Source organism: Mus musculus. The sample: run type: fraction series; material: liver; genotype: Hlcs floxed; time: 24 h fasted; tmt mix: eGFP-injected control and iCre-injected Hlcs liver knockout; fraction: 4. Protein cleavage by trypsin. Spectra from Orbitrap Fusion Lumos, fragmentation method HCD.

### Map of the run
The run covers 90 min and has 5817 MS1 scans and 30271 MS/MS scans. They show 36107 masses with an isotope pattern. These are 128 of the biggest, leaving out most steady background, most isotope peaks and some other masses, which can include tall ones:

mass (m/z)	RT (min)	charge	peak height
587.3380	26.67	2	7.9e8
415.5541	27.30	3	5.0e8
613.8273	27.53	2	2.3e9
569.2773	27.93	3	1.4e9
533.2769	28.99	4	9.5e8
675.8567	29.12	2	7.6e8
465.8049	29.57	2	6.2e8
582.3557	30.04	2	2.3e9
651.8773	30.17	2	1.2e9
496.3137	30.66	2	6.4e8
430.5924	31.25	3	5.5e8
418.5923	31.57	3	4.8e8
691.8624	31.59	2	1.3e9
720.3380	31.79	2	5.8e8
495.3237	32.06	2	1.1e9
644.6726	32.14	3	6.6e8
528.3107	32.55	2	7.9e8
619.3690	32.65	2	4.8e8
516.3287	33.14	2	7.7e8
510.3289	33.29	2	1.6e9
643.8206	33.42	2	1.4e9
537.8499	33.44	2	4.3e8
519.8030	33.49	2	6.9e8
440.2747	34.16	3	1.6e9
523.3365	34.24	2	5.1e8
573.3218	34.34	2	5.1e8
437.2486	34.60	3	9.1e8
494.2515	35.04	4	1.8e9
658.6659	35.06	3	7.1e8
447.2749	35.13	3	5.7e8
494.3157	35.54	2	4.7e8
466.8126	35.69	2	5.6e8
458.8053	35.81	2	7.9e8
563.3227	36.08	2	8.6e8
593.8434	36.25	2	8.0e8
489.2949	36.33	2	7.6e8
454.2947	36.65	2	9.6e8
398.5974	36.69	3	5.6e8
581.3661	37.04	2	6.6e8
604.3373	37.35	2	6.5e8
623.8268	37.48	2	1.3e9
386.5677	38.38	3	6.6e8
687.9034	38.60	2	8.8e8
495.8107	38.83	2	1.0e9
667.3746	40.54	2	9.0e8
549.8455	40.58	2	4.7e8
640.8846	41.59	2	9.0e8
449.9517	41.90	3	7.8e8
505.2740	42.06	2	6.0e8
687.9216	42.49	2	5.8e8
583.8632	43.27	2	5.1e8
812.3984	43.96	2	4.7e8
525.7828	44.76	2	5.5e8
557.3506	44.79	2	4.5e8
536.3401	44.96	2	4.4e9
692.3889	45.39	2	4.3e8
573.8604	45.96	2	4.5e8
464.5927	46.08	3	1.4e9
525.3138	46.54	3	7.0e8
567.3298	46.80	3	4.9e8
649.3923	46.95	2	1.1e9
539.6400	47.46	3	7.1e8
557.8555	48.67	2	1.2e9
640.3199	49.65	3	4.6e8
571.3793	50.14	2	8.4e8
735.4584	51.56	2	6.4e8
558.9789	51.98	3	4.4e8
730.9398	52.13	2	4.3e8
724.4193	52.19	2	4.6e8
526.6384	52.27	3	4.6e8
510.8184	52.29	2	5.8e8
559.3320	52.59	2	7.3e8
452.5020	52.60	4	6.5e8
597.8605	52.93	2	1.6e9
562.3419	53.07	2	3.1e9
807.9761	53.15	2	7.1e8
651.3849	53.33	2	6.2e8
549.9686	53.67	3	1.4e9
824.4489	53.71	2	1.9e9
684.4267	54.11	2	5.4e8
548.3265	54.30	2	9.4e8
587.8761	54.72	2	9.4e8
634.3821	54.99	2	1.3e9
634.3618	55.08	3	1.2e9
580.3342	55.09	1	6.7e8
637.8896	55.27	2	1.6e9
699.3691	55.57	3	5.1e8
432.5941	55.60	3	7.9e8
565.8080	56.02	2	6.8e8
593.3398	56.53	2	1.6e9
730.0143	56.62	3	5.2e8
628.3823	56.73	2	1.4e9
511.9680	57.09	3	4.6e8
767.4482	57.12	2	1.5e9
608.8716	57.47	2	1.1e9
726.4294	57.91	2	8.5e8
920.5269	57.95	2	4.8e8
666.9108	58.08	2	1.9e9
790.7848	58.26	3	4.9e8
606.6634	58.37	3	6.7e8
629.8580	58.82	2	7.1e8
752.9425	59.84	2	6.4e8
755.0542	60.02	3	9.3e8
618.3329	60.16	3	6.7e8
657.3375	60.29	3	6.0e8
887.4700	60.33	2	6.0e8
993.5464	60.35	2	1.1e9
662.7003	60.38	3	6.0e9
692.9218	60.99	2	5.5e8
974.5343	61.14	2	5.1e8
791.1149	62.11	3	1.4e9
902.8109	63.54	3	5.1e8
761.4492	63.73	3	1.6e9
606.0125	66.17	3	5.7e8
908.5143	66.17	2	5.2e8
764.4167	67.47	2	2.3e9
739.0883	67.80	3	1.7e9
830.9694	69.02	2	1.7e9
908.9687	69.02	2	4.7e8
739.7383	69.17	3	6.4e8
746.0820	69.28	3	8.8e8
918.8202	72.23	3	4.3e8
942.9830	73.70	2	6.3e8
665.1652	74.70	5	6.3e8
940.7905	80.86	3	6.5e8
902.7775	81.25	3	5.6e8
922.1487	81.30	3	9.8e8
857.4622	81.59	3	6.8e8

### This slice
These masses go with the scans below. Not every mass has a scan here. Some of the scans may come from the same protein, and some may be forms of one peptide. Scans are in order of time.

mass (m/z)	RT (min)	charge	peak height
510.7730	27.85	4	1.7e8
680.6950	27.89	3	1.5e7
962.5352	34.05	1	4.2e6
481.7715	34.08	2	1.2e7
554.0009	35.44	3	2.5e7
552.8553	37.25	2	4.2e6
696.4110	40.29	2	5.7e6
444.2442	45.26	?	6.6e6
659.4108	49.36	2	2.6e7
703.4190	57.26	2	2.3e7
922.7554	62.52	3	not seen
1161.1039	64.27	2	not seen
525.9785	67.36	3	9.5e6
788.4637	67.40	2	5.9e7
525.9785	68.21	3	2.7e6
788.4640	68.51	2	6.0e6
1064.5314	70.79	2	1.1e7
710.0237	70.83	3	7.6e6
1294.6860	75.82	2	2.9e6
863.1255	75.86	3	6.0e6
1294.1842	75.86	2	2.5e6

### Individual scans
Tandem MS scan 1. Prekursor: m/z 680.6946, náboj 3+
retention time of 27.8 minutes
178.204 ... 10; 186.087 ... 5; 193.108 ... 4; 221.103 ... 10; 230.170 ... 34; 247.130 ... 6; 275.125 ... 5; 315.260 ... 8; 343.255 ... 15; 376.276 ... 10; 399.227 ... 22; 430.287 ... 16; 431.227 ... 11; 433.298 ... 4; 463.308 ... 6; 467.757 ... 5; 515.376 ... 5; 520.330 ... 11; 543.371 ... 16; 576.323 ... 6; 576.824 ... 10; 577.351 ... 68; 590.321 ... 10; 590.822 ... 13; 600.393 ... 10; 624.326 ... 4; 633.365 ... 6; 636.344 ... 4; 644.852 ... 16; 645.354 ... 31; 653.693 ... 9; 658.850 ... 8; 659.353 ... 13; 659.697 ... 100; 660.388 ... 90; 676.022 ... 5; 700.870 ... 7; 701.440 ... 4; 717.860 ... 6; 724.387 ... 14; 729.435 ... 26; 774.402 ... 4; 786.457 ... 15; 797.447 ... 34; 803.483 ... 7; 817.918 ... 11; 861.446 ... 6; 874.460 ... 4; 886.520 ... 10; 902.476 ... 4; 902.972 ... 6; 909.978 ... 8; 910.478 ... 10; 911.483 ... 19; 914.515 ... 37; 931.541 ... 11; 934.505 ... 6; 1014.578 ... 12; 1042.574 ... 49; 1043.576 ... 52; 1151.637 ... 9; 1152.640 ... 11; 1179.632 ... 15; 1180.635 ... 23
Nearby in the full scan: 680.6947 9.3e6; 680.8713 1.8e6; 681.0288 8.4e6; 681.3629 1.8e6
Proposed peptide: (+229.16)-LSIGEGQQHHM(+15.99)GGSK(+229.16) - very strong
Peak labels: y1 +K(+229.16) at 376.276; y2 +S at 463.308; y3 +G at 520.330; y4 +G at 577.351; y5 +M(+15.99) at 724.387; y6 +H at 861.446; y6++ at 431.227; b1 +(+229.16)-L at 343.255; b2 +S at 430.287; b3 +I at 543.371; b4 +G at 600.393; b5 +E at 729.435; b6 +G at 786.457; b7 +Q at 914.515; b8 +Q at 1042.574; b9 +H at 1179.632; b9++ at 590.321; b10++ +H at 658.850; y5-CH4SO at 660.388; y6-CH4SO at 797.447; y6-CH4SO++ at 399.227; y7-CH4SO at 934.505; a1 at 315.260; a3 at 515.376; a5 at 701.440; a7 at 886.520; a8 at 1014.578; a9 at 1151.637; tag ion at 230.170; b9++ iso1 at 590.822; b8 iso1 at 1043.576; a9 iso1 at 1152.640

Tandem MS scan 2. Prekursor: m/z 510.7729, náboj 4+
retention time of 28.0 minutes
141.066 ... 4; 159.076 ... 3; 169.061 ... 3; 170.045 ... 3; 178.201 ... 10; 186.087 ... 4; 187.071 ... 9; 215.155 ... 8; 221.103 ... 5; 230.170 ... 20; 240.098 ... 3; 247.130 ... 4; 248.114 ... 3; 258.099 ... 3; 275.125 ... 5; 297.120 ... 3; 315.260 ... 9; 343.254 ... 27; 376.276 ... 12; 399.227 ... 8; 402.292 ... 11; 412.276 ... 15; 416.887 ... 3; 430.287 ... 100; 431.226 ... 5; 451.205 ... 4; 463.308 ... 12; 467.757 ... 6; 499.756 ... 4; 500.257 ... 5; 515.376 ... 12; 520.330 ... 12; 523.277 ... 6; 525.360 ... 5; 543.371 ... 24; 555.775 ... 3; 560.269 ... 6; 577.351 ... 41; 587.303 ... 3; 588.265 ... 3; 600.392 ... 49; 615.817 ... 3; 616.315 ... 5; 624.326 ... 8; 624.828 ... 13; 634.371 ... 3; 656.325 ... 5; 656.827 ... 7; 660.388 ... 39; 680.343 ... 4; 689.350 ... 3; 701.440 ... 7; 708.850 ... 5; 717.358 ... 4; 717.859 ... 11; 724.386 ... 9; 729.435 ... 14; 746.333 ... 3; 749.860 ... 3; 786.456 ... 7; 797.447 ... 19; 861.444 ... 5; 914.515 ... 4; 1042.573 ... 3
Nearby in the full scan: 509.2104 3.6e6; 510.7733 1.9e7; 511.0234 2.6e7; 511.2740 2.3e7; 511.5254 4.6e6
Same neutral mass as scan 1, at another charge and at about the same time. Shared peaks include that scan's b8, y1, y2, y3, y4, y5, y6 and y6++.
Proposed peptide: (+229.16)-LSIGEGQQHHM(+15.99)GGSK(+229.16) - very strong
Peak labels: y1 +K(+229.16) at 376.276; y2 +S at 463.308; y3 +G at 520.330; y4 +G at 577.351; y5 +M(+15.99) at 724.386; y6 +H at 861.444; y6++ at 431.226; y7++ +H at 499.756; y10++ +GQQ at 656.325; b1 +(+229.16)-L at 343.254; b2 +S at 430.287; b3 +I at 543.371; b4 +G at 600.392; b5 +E at 729.435; b6 +G at 786.456; b7 +Q at 914.515; b8 +Q at 1042.573; y5-CH4SO at 660.388; y6-CH4SO at 797.447; y6-CH4SO++ at 399.227; y7-CH4SO++ at 467.757; y10-CH4SO++ at 624.326; b2-H2O at 412.276; b3-H2O at 525.360; a1 at 315.260; a2 at 402.292; a3 at 515.376; a5 at 701.440; internal GE-CO at 159.076; internal GE-H2O at 169.061; internal GQ at 186.087; internal GE at 187.071; internal HH-CO at 247.130; internal HH at 275.125; internal GQQH at 451.205; tag ion at 230.170; y7++ iso1 at 500.257; y10++ iso1 at 656.827

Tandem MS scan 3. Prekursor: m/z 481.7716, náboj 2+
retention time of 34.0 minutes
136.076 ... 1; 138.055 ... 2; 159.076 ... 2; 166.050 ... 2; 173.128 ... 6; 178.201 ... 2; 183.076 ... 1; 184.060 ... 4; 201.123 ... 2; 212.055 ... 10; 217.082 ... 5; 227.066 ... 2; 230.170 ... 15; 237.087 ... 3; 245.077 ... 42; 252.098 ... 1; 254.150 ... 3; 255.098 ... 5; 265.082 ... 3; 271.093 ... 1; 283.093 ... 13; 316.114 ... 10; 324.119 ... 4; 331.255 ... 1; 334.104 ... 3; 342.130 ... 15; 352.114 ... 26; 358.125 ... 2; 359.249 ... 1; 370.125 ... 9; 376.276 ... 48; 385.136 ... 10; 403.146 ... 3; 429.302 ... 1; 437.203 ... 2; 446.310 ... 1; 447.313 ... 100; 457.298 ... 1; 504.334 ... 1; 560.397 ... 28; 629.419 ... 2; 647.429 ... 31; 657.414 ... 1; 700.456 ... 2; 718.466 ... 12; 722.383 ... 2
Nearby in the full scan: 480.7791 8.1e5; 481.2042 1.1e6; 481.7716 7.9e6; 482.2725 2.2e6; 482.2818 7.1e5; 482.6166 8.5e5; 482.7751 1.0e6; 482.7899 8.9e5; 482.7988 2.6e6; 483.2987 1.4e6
Proposed peptide: DEASLAK(+229.16) - very strong
Peak labels: y1 +K(+229.16) at 376.276; y2 +A at 447.313; y3 +L at 560.397; y4 +S at 647.429; y5 +A at 718.466; b2 +DE at 245.077; b3 +A at 316.114; b4 +S at 403.146; y1-NH3 at 359.249; y2-H2O at 429.302; y4-H2O at 629.419; y5-H2O at 700.456; b2-H2O at 227.066; b4-H2O at 385.136; a2 at 217.082; internal AS at 159.076; internal SL-CO at 173.128; internal SL at 201.123; tag ion at 230.170

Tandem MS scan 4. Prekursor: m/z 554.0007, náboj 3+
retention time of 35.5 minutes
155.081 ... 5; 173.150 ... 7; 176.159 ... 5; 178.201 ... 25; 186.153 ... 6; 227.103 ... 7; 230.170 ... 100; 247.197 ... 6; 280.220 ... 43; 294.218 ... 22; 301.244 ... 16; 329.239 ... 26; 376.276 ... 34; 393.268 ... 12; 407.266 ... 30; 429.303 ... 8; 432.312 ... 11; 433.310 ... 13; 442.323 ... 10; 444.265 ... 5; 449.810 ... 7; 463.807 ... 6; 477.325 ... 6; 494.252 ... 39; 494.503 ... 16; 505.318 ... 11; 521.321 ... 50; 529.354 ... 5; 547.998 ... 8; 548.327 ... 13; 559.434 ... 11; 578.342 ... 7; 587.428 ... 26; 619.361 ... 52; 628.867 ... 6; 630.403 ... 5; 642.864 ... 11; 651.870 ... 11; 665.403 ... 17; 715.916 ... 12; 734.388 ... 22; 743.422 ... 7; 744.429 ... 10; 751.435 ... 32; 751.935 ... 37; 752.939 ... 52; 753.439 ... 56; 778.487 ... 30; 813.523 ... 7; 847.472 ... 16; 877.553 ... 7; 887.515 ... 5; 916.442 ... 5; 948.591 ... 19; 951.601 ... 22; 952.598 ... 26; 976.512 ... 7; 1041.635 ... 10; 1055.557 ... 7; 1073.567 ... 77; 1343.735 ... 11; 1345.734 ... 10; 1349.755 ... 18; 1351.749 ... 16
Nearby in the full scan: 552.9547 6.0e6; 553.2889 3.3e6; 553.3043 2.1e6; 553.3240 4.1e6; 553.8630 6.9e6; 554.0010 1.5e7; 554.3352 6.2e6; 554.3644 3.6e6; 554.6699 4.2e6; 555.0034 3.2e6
Proposed peptide: (+229.16)-K(+229.16)PELDNEK(+229.16) - very strong
Peak labels: y1 +K(+229.16) at 376.276; y2 +E at 505.318; y3 +N at 619.361; y4 +D at 734.388; y5 +L at 847.472; y6 +E at 976.512; y7 +P at 1073.567; b1 +(+229.16)-K(+229.16) at 587.428; b1++ at 294.218; b3 +PE at 813.523; b3++ at 407.266; b4++ +L at 463.807; b5 +D at 1041.635; b5++ at 521.321; b6++ +N at 578.342; b7++ +E at 642.864; y7-H2O at 1055.557; a1 at 559.434; precursor-H2O+++ at 547.998; precursor-NH3+++ at 548.327; tag ion at 230.170

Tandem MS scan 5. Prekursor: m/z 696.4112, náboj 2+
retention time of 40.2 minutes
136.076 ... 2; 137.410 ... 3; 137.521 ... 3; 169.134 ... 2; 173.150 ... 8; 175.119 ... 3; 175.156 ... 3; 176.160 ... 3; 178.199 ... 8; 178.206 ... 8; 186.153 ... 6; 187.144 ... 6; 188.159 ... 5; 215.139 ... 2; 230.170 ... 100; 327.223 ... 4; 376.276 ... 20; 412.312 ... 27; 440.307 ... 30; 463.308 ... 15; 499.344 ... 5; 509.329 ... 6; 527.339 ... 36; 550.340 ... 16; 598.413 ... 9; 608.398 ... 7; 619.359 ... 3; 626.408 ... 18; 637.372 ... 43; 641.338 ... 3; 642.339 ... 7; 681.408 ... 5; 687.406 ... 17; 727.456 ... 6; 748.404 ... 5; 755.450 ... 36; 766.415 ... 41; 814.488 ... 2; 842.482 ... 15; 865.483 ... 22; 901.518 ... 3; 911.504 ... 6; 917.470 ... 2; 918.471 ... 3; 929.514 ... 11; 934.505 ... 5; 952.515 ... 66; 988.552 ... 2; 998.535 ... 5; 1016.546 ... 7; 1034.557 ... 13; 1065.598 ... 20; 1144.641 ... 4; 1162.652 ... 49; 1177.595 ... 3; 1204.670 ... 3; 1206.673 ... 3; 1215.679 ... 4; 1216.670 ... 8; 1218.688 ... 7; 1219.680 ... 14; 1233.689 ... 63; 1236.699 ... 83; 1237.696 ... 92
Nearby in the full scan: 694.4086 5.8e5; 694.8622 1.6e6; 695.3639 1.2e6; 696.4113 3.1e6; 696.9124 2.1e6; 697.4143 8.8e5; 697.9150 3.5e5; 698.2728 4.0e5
Proposed peptide: (+229.16)-PISVESSSK(+229.16) - very strong
Peak labels: y1 +K(+229.16) at 376.276; y2 +S at 463.308; y3 +S at 550.340; y4 +S at 637.372; y5 +E at 766.415; y6 +V at 865.483; y7 +S at 952.515; y8 +I at 1065.598; b1 +(+229.16)-P at 327.223; b2 +I at 440.307; b3 +S at 527.339; b4 +V at 626.408; b5 +E at 755.450; b6 +S at 842.482; b7 +S at 929.514; b8 +S at 1016.546; y4-H2O at 619.359; y5-H2O at 748.404; y7-H2O at 934.505; b3-H2O at 509.329; b4-H2O at 608.398; b7-H2O at 911.504; b8-H2O at 998.535; a2 at 412.312; a3 at 499.344; a4 at 598.413; a5 at 727.456; a6 at 814.488; a7 at 901.518; a8 at 988.552; precursor-H2O++ at 687.406; tag ion at 230.170

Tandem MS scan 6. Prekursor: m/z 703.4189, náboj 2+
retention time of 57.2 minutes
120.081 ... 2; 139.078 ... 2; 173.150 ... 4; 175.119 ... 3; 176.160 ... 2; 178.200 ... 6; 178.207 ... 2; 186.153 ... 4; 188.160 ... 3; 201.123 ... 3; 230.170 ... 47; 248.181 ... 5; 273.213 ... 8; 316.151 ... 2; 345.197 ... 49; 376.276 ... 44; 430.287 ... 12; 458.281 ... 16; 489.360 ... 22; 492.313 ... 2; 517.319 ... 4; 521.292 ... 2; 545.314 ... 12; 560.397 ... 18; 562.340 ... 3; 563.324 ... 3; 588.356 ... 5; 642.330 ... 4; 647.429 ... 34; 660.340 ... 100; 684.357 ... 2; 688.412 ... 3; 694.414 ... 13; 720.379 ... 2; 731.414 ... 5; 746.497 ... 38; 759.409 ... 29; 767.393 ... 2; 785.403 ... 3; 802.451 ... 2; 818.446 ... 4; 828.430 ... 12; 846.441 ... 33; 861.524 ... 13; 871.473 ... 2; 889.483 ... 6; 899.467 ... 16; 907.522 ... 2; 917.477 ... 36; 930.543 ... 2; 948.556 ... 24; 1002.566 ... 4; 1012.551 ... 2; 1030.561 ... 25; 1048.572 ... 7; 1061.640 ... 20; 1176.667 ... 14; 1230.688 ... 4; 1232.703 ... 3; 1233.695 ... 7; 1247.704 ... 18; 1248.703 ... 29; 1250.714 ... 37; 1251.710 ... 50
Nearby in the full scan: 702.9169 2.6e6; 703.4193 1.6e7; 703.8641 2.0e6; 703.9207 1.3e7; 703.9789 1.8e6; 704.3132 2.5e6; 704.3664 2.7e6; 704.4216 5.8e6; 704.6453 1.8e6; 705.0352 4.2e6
Proposed peptide: (+229.16)-DLSDVSALK(+229.16) - very strong
Peak labels: y1 +K(+229.16) at 376.276; y2 +L at 489.360; y3 +A at 560.397; y4 +S at 647.429; y5 +V at 746.497; y6 +D at 861.524; y7 +S at 948.556; y8 +L at 1061.640; b1 +(+229.16)-D at 345.197; b2 +L at 458.281; b3 +S at 545.314; b4 +D at 660.340; b5 +V at 759.409; b6 +S at 846.441; b7 +A at 917.477; b8 +L at 1030.561; y7-H2O at 930.543; b4-H2O at 642.330; b6-H2O at 828.430; b7-H2O at 899.467; b8-H2O at 1012.551; a2 at 430.287; a3 at 517.319; a5 at 731.414; a6 at 818.446; a7 at 889.483; a8 at 1002.566; precursor-H2O++ at 694.414; internal LS at 201.123; internal LSD at 316.151; tag ion at 230.170

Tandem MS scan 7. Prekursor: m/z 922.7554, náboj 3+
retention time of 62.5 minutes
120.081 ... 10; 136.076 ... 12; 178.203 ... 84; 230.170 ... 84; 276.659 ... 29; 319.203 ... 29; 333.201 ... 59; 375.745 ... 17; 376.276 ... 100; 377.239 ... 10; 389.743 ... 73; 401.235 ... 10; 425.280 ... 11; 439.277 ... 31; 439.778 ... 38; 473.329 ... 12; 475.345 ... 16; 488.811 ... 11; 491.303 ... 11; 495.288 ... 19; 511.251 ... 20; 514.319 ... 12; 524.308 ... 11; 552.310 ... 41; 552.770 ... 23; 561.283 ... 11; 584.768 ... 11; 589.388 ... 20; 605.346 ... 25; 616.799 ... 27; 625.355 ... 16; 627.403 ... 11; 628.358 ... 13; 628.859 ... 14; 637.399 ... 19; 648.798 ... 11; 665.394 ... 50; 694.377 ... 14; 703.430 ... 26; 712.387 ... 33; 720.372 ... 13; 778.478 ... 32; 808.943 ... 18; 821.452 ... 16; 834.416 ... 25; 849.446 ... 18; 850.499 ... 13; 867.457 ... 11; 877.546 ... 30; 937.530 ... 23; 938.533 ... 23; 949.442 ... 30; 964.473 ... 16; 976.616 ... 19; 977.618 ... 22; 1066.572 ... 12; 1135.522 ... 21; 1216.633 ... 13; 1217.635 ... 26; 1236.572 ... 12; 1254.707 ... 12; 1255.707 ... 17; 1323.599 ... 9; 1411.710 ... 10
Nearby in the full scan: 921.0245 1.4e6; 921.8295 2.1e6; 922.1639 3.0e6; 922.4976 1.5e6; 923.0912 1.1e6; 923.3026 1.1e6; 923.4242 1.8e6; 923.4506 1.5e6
Proposed peptide: (+229.16)-FFTSHN(+0.98)GM(+15.99)QFSTWDNDNDK(+229.16) - very strong
Peak labels: y1 +K(+229.16) at 376.276; y2 +D at 491.303; y3 +N at 605.346; y4 +D at 720.372; y5 +N at 834.416; y6 +D at 949.442; y7 +W at 1135.522; y8 +T at 1236.572; y9 +S at 1323.599; b1 +(+229.16)-F at 377.239; b2 +F at 524.308; b3 +T at 625.355; b4 +S at 712.387; b5 +H at 849.446; b6 +N(+0.98) at 964.473; b7++ +G at 511.251; b8++ +M(+15.99) at 584.768; b9++ +Q at 648.798; b4-H2O at 694.377; a5 at 821.452; F immonium at 120.081; tag ion at 230.170

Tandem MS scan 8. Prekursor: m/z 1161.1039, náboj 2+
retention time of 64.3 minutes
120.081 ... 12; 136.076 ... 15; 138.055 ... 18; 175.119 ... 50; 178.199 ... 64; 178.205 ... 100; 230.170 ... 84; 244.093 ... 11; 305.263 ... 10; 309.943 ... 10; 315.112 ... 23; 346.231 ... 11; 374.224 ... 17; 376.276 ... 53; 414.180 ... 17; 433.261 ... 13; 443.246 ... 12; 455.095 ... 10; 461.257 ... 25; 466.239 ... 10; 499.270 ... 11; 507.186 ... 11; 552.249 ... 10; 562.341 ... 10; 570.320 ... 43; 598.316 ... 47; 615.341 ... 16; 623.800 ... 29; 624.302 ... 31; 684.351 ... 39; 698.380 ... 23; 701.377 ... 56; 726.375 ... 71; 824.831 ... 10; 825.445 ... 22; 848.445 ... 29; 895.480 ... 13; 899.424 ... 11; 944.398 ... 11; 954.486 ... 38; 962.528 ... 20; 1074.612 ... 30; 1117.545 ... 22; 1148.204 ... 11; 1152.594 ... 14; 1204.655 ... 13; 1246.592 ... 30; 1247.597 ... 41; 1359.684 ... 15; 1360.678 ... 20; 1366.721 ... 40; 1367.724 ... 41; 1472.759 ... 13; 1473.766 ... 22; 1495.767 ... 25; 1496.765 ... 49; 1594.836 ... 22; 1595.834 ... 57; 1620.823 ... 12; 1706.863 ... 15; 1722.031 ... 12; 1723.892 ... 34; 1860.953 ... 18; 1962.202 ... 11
Proposed peptide: (+229.16)-GSSHQVEYEILFPGC(+57.02)VLR via the M+1 peak - very strong
Peak labels: y1 +R at 175.119; y6 at 701.377; y7 +F at 848.445; y9 +IL at 1074.612; y11 +YE at 1366.721; y12 +E at 1495.767; y13 +V at 1594.836; b2 +(+229.16)-GS at 374.224; b3 +S at 461.257; b4 +H at 598.316; b5 +Q at 726.375; b6 +V at 825.445; b7 +E at 954.486; b8 +Y at 1117.545; b9 +E at 1246.592; b9++ at 623.800; b10 +I at 1359.684; b11 +L at 1472.759; y6-NH3 at 684.351; b3-H2O at 443.246; a2 at 346.231; a3 at 433.261; a4 at 570.320; a5 at 698.380; internal PGC(+57.02) at 315.112; internal PGC(+57.02)V at 414.180; F immonium at 120.081; Y immonium at 136.076; tag ion at 230.170; b9++ iso1 at 624.302; b9 iso1 at 1247.597; b10 iso1 at 1360.678; y11 iso1 at 1367.724; b11 iso1 at 1473.766; y12 iso1 at 1496.765; y13 iso1 at 1595.834

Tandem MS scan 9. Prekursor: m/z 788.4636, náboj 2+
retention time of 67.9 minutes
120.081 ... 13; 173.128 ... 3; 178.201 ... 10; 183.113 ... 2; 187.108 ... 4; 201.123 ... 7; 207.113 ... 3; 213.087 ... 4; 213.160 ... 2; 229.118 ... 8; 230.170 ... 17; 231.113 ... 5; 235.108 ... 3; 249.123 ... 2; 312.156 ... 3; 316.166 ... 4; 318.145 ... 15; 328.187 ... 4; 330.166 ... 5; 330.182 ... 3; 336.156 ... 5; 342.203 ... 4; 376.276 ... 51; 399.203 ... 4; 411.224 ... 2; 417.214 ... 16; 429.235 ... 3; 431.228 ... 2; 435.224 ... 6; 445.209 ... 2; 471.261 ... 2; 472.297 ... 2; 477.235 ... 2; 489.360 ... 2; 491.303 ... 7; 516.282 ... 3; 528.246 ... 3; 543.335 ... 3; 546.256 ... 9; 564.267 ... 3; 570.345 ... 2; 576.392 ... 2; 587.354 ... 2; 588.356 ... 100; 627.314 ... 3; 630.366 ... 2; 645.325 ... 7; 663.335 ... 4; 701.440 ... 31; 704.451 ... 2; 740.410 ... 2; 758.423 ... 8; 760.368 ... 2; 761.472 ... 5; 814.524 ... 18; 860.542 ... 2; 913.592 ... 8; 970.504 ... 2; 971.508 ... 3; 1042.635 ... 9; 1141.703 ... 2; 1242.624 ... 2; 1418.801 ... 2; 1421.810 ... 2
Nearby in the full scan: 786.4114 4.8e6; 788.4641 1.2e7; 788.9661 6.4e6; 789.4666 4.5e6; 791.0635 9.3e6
Proposed peptide: VSFTVEVLLPDK(+229.16) - very strong
Peak labels: y1 +K(+229.16) at 376.276; y2 +D at 491.303; y3 +P at 588.356; y4 +L at 701.440; y5 +L at 814.524; y6 +V at 913.592; y7 +E at 1042.635; y8 +V at 1141.703; b2 +VS at 187.108; b4 +FT at 435.224; b6 +VE at 663.335; y3-H2O at 570.345; b3-H2O at 316.166; b4-H2O at 417.214; b5-H2O at 516.282; b6-H2O at 645.325; internal TV-CO at 173.128; internal TV-H2O at 183.113; internal TV at 201.123; internal SF-CO at 207.113; internal PD at 213.087; internal VL at 213.160; internal VE at 229.118; internal FT-H2O at 231.113; internal SF at 235.108; internal FT at 249.123; internal TVE-H2O at 312.156; internal SFT-H2O at 318.145; internal VEV at 328.187; internal TVE at 330.166; internal SFT at 336.156; internal EVL at 342.203; internal TVEV at 429.235; internal FTVE at 477.235; F immonium at 120.081; tag ion at 230.170

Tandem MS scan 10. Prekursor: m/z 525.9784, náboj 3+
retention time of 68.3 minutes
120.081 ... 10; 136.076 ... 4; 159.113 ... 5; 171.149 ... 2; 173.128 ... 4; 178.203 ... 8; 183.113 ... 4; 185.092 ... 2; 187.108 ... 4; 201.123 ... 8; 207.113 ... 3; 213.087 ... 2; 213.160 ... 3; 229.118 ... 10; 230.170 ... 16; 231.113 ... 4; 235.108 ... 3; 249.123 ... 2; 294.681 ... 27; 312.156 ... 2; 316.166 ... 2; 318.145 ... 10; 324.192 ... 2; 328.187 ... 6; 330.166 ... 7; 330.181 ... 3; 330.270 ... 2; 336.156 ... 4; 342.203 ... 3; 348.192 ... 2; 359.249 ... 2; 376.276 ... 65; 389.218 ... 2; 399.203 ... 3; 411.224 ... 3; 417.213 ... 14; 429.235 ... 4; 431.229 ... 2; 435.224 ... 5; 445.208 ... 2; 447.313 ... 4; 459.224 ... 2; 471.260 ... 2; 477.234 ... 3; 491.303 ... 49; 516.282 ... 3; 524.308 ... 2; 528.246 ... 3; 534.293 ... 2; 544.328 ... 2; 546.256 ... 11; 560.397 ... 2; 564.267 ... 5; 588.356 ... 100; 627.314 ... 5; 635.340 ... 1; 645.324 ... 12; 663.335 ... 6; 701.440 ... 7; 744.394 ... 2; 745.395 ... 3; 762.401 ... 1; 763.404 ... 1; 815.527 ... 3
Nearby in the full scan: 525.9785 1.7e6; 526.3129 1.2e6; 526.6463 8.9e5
The same neutral mass as scan 9, at another charge and at about the same time. Recurring here: that scan's b2, b4, b6, y1, y2, y3 and y4.
Proposed peptide: VSFTVEVLLPDK(+229.16) - very strong
Peak labels: y1 +K(+229.16) at 376.276; y2 +D at 491.303; y3 +P at 588.356; y3++ at 294.681; y4 +L at 701.440; b2 +VS at 187.108; b4 +FT at 435.224; b5 +V at 534.293; b6 +E at 663.335; b7 +V at 762.401; y1-NH3 at 359.249; b3-H2O at 316.166; b4-H2O at 417.213; b5-H2O at 516.282; b6-H2O at 645.324; b7-H2O at 744.394; a2 at 159.113; a6 at 635.340; internal TV-CO at 173.128; internal TV-H2O at 183.113; internal PD-CO at 185.092; internal TV at 201.123; internal SF-CO at 207.113; internal PD at 213.087; internal VL at 213.160; internal VE at 229.118; internal FT-H2O at 231.113; internal SF at 235.108; internal FT at 249.123; internal TVE-H2O at 312.156; internal SFT-H2O at 318.145; internal EVL-H2O at 324.192; internal VEV at 328.187; internal TVE at 330.166; internal FTV-H2O at 330.181; internal SFT at 336.156; internal EVL at 342.203; internal FTV at 348.192; internal TVEV at 429.235; internal FTVE at 477.234; F immonium at 120.081; tag ion at 230.170

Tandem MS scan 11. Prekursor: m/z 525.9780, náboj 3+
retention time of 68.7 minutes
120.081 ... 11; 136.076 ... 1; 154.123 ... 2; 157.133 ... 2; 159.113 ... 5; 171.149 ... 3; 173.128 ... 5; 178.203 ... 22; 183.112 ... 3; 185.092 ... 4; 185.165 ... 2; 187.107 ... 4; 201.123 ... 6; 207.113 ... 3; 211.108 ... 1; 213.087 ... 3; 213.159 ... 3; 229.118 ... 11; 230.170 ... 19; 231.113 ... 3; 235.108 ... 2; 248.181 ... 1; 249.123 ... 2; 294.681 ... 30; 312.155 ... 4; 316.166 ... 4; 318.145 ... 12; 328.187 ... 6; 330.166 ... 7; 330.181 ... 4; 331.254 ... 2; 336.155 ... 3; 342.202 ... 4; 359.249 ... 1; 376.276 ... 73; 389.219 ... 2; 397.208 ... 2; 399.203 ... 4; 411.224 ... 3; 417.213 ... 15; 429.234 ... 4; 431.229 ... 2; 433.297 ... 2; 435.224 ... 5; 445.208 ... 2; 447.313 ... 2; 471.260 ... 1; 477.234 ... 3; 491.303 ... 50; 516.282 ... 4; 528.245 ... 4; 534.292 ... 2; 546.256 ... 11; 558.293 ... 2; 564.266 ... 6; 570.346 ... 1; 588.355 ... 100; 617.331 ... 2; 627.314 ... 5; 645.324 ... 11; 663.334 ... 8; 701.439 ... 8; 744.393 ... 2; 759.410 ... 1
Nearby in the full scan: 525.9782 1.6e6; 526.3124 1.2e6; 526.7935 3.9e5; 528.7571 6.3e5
Same neutral mass as scan 9, at another charge. Shared peaks include that scan's b2, b4, b6, y1, y2, y3 and y4.
Proposed peptide: VSFTVEVLLPDK(+229.16) - very strong
Peak labels: y1 +K(+229.16) at 376.276; y2 +D at 491.303; y3 +P at 588.355; y3++ at 294.681; y4 +L at 701.439; b2 +VS at 187.107; b4 +FT at 435.224; b5 +V at 534.292; b6 +E at 663.334; y1-NH3 at 359.249; y3-H2O at 570.346; b3-H2O at 316.166; b4-H2O at 417.213; b5-H2O at 516.282; b6-H2O at 645.324; b7-H2O at 744.393; a2 at 159.113; internal TV-CO at 173.128; internal TV-H2O at 183.112; internal PD-CO at 185.092; internal VL-CO at 185.165; internal TV at 201.123; internal SF-CO at 207.113; internal VE-H2O at 211.108; internal PD at 213.087; internal VL at 213.159; internal VE at 229.118; internal FT-H2O at 231.113; internal SF at 235.108; internal FT at 249.123; internal TVE-H2O at 312.155; internal SFT-H2O at 318.145; internal VEV at 328.187; internal TVE at 330.166; internal SFT at 336.155; internal EVL at 342.202; internal TVEV at 429.234; internal FTVE at 477.234; F immonium at 120.081; tag ion at 230.170

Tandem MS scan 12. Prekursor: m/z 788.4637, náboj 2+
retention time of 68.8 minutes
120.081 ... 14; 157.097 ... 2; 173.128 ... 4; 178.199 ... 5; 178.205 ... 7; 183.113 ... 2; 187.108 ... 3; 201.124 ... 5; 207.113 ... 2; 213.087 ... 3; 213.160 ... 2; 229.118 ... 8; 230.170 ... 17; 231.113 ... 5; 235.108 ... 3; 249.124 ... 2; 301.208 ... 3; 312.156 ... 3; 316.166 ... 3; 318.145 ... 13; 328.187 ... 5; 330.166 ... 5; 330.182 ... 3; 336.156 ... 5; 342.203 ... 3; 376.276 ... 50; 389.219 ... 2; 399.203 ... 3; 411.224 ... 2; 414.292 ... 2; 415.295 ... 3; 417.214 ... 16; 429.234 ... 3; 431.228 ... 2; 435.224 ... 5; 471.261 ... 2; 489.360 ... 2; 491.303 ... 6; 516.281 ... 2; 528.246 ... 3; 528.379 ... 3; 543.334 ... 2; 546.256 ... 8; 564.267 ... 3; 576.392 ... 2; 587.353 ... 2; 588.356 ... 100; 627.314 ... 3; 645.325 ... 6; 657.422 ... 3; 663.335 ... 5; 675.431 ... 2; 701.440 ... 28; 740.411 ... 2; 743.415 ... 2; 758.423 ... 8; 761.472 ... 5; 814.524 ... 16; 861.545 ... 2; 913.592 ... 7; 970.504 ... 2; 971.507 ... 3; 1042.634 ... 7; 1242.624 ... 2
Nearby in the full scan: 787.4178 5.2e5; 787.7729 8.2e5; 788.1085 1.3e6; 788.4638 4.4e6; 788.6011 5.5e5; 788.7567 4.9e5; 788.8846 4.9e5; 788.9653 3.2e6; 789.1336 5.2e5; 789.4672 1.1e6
Same precursor as scan 9. The peaks in common include scan 9's b6, y1, y2, y3, y4, y5, y6 and y7.
Proposed peptide: VSFTVEVLLPDK(+229.16) - very strong
Peak labels: y1 +K(+229.16) at 376.276; y2 +D at 491.303; y3 +P at 588.356; y4 +L at 701.440; y5 +L at 814.524; y6 +V at 913.592; y7 +E at 1042.634; b2 +VS at 187.108; b4 +FT at 435.224; b6 +VE at 663.335; b3-H2O at 316.166; b4-H2O at 417.214; b5-H2O at 516.281; b6-H2O at 645.325; internal TV-CO at 173.128; internal TV-H2O at 183.113; internal TV at 201.124; internal SF-CO at 207.113; internal PD at 213.087; internal VL at 213.160; internal VE at 229.118; internal FT-H2O at 231.113; internal SF at 235.108; internal FT at 249.124; internal TVE-H2O at 312.156; internal SFT-H2O at 318.145; internal VEV at 328.187; internal TVE at 330.166; internal SFT at 336.156; internal EVL at 342.203; internal TVEV at 429.234; F immonium at 120.081; tag ion at 230.170

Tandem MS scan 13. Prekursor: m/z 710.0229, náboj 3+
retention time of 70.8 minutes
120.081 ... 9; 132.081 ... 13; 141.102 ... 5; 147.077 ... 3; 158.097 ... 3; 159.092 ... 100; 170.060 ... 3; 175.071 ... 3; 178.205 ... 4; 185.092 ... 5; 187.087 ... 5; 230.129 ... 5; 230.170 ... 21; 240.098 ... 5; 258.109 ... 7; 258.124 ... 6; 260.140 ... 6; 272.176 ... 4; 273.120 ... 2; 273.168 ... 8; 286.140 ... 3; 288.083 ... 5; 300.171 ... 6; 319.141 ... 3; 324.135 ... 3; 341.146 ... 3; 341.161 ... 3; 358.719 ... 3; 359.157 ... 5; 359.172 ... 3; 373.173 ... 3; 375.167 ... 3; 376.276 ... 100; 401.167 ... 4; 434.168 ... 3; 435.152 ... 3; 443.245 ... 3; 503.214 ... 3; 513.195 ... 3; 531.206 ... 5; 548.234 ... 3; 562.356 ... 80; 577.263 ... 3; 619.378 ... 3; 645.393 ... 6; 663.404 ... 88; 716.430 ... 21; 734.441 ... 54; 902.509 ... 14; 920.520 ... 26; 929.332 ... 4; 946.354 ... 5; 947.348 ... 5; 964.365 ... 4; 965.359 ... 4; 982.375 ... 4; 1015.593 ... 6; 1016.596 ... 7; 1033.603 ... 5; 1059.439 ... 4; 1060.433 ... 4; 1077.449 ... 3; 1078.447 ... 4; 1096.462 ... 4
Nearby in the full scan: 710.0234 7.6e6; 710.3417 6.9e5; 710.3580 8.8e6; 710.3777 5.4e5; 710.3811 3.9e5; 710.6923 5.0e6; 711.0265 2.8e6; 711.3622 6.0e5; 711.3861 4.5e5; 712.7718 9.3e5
Proposed peptide: SSTTNGFDDGIIWATWK(+229.16) - very strong
Peak labels: y1 +K(+229.16) at 376.276; y2 +W at 562.356; y3 +T at 663.404; y4 +A at 734.441; y5 +W at 920.520; y6 +I at 1033.603; b2 +SS at 175.071; b6 at 548.234; b10 at 982.375; y2-NH3++ at 273.168; y3-H2O at 645.393; y4-H2O at 716.430; y4-H2O++ at 358.719; y5-H2O at 902.509; y6-H2O at 1015.593; b3-H2O at 258.109; b4-H2O at 359.157; b6-NH3 at 531.206; b10-H2O at 964.365; b11-H2O at 1077.449; a2 at 147.077; internal WA-CO at 230.129; internal WA at 258.124; internal IW-CO at 272.176; internal TNG at 273.120; internal DGI at 286.140; internal DDG at 288.083; internal IW at 300.171; internal NGF at 319.141; internal WAT-H2O at 341.161; internal WAT at 359.172; internal DDGI at 401.167; internal NGFD at 434.168; internal GFDD at 435.152; F immonium at 120.081; W immonium at 159.092; tag ion at 230.170; y6-H2O iso1 at 1016.596

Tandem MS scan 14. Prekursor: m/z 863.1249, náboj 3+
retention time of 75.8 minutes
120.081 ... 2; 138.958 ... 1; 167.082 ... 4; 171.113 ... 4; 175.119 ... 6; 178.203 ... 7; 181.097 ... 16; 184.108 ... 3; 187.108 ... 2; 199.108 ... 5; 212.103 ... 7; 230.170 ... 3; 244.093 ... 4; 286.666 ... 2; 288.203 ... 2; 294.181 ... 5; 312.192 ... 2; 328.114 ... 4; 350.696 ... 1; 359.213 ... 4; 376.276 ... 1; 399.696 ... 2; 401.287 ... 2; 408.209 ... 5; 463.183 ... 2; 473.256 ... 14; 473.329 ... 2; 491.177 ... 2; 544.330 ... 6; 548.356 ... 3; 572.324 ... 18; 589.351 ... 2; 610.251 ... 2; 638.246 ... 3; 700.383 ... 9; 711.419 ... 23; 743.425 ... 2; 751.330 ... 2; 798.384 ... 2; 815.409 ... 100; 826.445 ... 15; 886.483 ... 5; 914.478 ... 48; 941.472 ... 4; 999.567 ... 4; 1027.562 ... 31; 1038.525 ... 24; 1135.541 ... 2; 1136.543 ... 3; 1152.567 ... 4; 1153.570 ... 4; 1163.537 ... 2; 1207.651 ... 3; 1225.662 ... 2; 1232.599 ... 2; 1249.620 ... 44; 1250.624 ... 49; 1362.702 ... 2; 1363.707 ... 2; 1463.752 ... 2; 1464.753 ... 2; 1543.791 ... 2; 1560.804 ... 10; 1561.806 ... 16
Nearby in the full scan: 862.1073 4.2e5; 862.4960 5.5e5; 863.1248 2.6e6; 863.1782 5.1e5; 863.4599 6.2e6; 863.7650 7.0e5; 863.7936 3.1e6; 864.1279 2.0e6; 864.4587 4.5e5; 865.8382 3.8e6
Proposed peptide: (+229.16)-ENVQDVLPTLPNPDDYFLLR - very strong
Peak labels: y1 +R at 175.119; y2 +L at 288.203; y3 +L at 401.287; y4 +F at 548.356; y5 +Y at 711.419; y6 +D at 826.445; y7 +D at 941.472; y8 +P at 1038.525; y9 +N at 1152.567; y10 +P at 1249.620; y11 +L at 1362.702; y12 +T at 1463.752; y13 +P at 1560.804; b1 +(+229.16)-E at 359.213; b2 +N at 473.256; b3 +V at 572.324; b4 +Q at 700.383; b5 +D at 815.409; b6 +V at 914.478; b7 +L at 1027.562; b9 +PT at 1225.662; y9-NH3 at 1135.541; y10-NH3 at 1232.599; y13-NH3 at 1543.791; b5-NH3 at 798.384; b9-H2O at 1207.651; a3 at 544.330; a6 at 886.483; a7 at 999.567; internal PT-CO at 171.113; internal PT-H2O at 181.097; internal PN-CO at 184.108; internal PT at 199.108; internal PN at 212.103; internal QD at 244.093; internal LPT-H2O at 294.181; internal LPT at 312.192; internal PDD at 328.114; internal PDDY at 491.177; internal PDDYF at 638.246; internal PDDYFL at 751.330; F immonium at 120.081; tag ion at 230.170; y9-NH3 iso1 at 1136.543; y9 iso1 at 1153.570; y10 iso1 at 1250.624; y11 iso1 at 1363.707; y12 iso1 at 1464.753; y13 iso1 at 1561.806

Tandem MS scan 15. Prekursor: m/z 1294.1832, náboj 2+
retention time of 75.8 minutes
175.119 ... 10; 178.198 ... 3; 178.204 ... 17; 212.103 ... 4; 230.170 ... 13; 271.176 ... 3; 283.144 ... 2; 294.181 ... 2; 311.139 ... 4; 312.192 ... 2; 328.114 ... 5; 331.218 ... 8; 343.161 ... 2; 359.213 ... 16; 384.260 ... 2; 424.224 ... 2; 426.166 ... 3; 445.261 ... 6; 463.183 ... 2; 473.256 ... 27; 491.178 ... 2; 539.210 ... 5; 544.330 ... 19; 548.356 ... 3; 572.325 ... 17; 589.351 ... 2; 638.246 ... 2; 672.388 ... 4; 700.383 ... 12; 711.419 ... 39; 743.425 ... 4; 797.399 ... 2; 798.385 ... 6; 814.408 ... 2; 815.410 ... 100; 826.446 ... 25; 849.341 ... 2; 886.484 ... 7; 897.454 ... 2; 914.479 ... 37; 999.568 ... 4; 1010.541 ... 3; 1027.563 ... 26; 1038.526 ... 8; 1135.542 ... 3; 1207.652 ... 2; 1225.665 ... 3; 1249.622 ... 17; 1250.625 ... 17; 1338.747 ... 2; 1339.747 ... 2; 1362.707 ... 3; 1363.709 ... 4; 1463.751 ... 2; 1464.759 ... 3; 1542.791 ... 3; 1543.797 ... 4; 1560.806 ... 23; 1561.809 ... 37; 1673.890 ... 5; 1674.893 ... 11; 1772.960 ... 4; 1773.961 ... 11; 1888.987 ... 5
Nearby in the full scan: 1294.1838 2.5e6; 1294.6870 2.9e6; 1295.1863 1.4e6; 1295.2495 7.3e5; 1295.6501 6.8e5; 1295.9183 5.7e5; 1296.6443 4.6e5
Same neutral mass as scan 14, at another charge and at about the same time. The peaks in common include that scan's y4, y5, y6, y8, y10, y11, y12 and y13.
Proposed peptide: (+229.16)-ENVQDVLPTLPNPDDYFLLR - very strong
Peak labels: y1 +R at 175.119; y4 +FLL at 548.356; y5 +Y at 711.419; y6 +D at 826.446; y8 +PD at 1038.526; y10 +PN at 1249.622; y11 +L at 1362.707; y12 +T at 1463.751; y13 +P at 1560.806; y14 +L at 1673.890; y15 +V at 1772.960; b1 +(+229.16)-E at 359.213; b2 +N at 473.256; b3 +V at 572.325; b4 +Q at 700.383; b5 +D at 815.410; b6 +V at 914.479; b7 +L at 1027.563; b9 +PT at 1225.665; b10 +L at 1338.747; y2-NH3 at 271.176; y3-NH3 at 384.260; y9-NH3 at 1135.542; y13-H2O at 1542.791; b5-H2O at 797.399; b5-NH3 at 798.385; b6-NH3 at 897.454; b7-NH3 at 1010.541; b9-H2O at 1207.652; a1 at 331.218; a2 at 445.261; a3 at 544.330; a4 at 672.388; a6 at 886.484; a7 at 999.568; internal PN at 212.103; internal YF-CO at 283.144; internal LPT-H2O at 294.181; internal YF at 311.139; internal LPT at 312.192; internal PDD at 328.114; internal VQD at 343.161; internal YFL at 424.224; internal DYF at 426.166; internal PDDY at 491.178; internal PNPDD at 539.210; internal PDDYF at 638.246; tag ion at 230.170; y10 iso1 at 1250.625; b10 iso1 at 1339.747; y11 iso1 at 1363.709; y12 iso1 at 1464.759; y13-H2O iso1 at 1543.797; y13 iso1 at 1561.809; y14 iso1 at 1674.893

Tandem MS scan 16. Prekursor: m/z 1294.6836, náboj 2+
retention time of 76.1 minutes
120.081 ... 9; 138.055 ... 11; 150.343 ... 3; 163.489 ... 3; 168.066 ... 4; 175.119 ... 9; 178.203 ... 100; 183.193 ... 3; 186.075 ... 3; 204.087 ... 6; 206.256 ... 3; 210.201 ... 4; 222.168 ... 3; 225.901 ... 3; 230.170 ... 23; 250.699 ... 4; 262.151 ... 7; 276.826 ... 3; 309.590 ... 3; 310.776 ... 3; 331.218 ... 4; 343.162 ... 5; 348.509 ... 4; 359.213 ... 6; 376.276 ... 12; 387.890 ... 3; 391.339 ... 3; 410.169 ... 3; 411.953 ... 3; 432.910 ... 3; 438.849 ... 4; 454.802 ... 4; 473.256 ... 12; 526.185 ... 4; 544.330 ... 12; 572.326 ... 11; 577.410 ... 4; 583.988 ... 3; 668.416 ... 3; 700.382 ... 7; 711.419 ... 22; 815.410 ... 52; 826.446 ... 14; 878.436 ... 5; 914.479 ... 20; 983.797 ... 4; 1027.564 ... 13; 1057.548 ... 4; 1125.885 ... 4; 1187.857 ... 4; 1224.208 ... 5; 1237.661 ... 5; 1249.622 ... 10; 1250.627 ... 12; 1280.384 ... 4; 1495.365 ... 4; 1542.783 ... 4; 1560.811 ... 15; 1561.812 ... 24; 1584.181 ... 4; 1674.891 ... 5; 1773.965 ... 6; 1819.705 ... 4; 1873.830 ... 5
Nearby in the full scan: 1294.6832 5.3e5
Proposed peptide: (+229.16)-ENVQDVLPTLPNPDDYFLLR via the M+1 peak - very strong
Peak labels: y1 +R at 175.119; y5 at 711.419; y6 +D at 826.446; y10 at 1249.622; y13 +PTL at 1560.811; b1 +(+229.16)-E at 359.213; b2 +N at 473.256; b3 +V at 572.326; b4 +Q at 700.382; b5 +D at 815.410; b6 +V at 914.479; b7 +L at 1027.564; y13-H2O at 1542.783; a1 at 331.218; a3 at 544.330; internal VQD at 343.162; F immonium at 120.081; tag ion at 230.170; y10 iso1 at 1250.627; y13 iso1 at 1561.812

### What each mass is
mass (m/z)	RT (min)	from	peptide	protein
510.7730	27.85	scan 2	(+229.16)-LSIGEGQQHHM(+15.99)GGSK(+229.16)	Fgg
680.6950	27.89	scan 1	(+229.16)-LSIGEGQQHHM(+15.99)GGSK(+229.16)	Fgg
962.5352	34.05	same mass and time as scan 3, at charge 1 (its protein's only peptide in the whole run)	DEASLAK(+229.16)	Myo18a (rests on one peptide)
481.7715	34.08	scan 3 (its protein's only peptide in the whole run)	DEASLAK(+229.16)	Myo18a (rests on one peptide)
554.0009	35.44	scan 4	(+229.16)-K(+229.16)PELDNEK(+229.16)	Cacybp
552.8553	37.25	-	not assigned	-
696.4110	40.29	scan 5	(+229.16)-PISVESSSK(+229.16)	Cacybp
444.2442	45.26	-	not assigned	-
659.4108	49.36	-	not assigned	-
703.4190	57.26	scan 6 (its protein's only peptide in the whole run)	(+229.16)-DLSDVSALK(+229.16)	Clec4f (rests on one peptide)
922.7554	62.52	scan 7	(+229.16)-FFTSHN(+0.98)GM(+15.99)QFSTWDNDNDK(+229.16)	Fgg
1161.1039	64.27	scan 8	(+229.16)-GSSHQVEYEILFPGC(+57.02)VLR via the M+1 peak	Sec14l2
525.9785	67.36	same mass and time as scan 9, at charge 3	VSFTVEVLLPDK(+229.16)	Sec14l2
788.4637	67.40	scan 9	VSFTVEVLLPDK(+229.16)	Sec14l2
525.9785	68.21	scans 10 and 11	VSFTVEVLLPDK(+229.16)	Sec14l2
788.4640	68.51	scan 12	VSFTVEVLLPDK(+229.16)	Sec14l2
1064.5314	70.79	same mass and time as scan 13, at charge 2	SSTTNGFDDGIIWATWK(+229.16)	Fgg
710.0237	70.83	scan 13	SSTTNGFDDGIIWATWK(+229.16)	Fgg
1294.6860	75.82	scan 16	(+229.16)-ENVQDVLPTLPNPDDYFLLR via the M+1 peak	Sec14l2
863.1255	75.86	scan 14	(+229.16)-ENVQDVLPTLPNPDDYFLLR	Sec14l2
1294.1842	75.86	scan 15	(+229.16)-ENVQDVLPTLPNPDDYFLLR	Sec14l2

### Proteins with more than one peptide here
- Scans 1, 2, 7 and 13: 3 peptides of Fibrinogen gamma chain (Fgg, Q8VCM7). These scans cover residues 328-346, 382-398 and 417-431 of its 436 residues.
- Scans 4 and 5: 2 peptides of Calcyclin-binding protein (Cacybp, Q9CXW3). These scans cover residues 53-60 and 136-144 of its 229 residues.
- Scans 8, 9, 10, 11, 12, 14, 15 and 16: 3 peptides of SEC14-like protein 2 (Sec14l2, Q99J08). These scans cover residues 21-40, 287-304 and 377-388 of its 403 residues.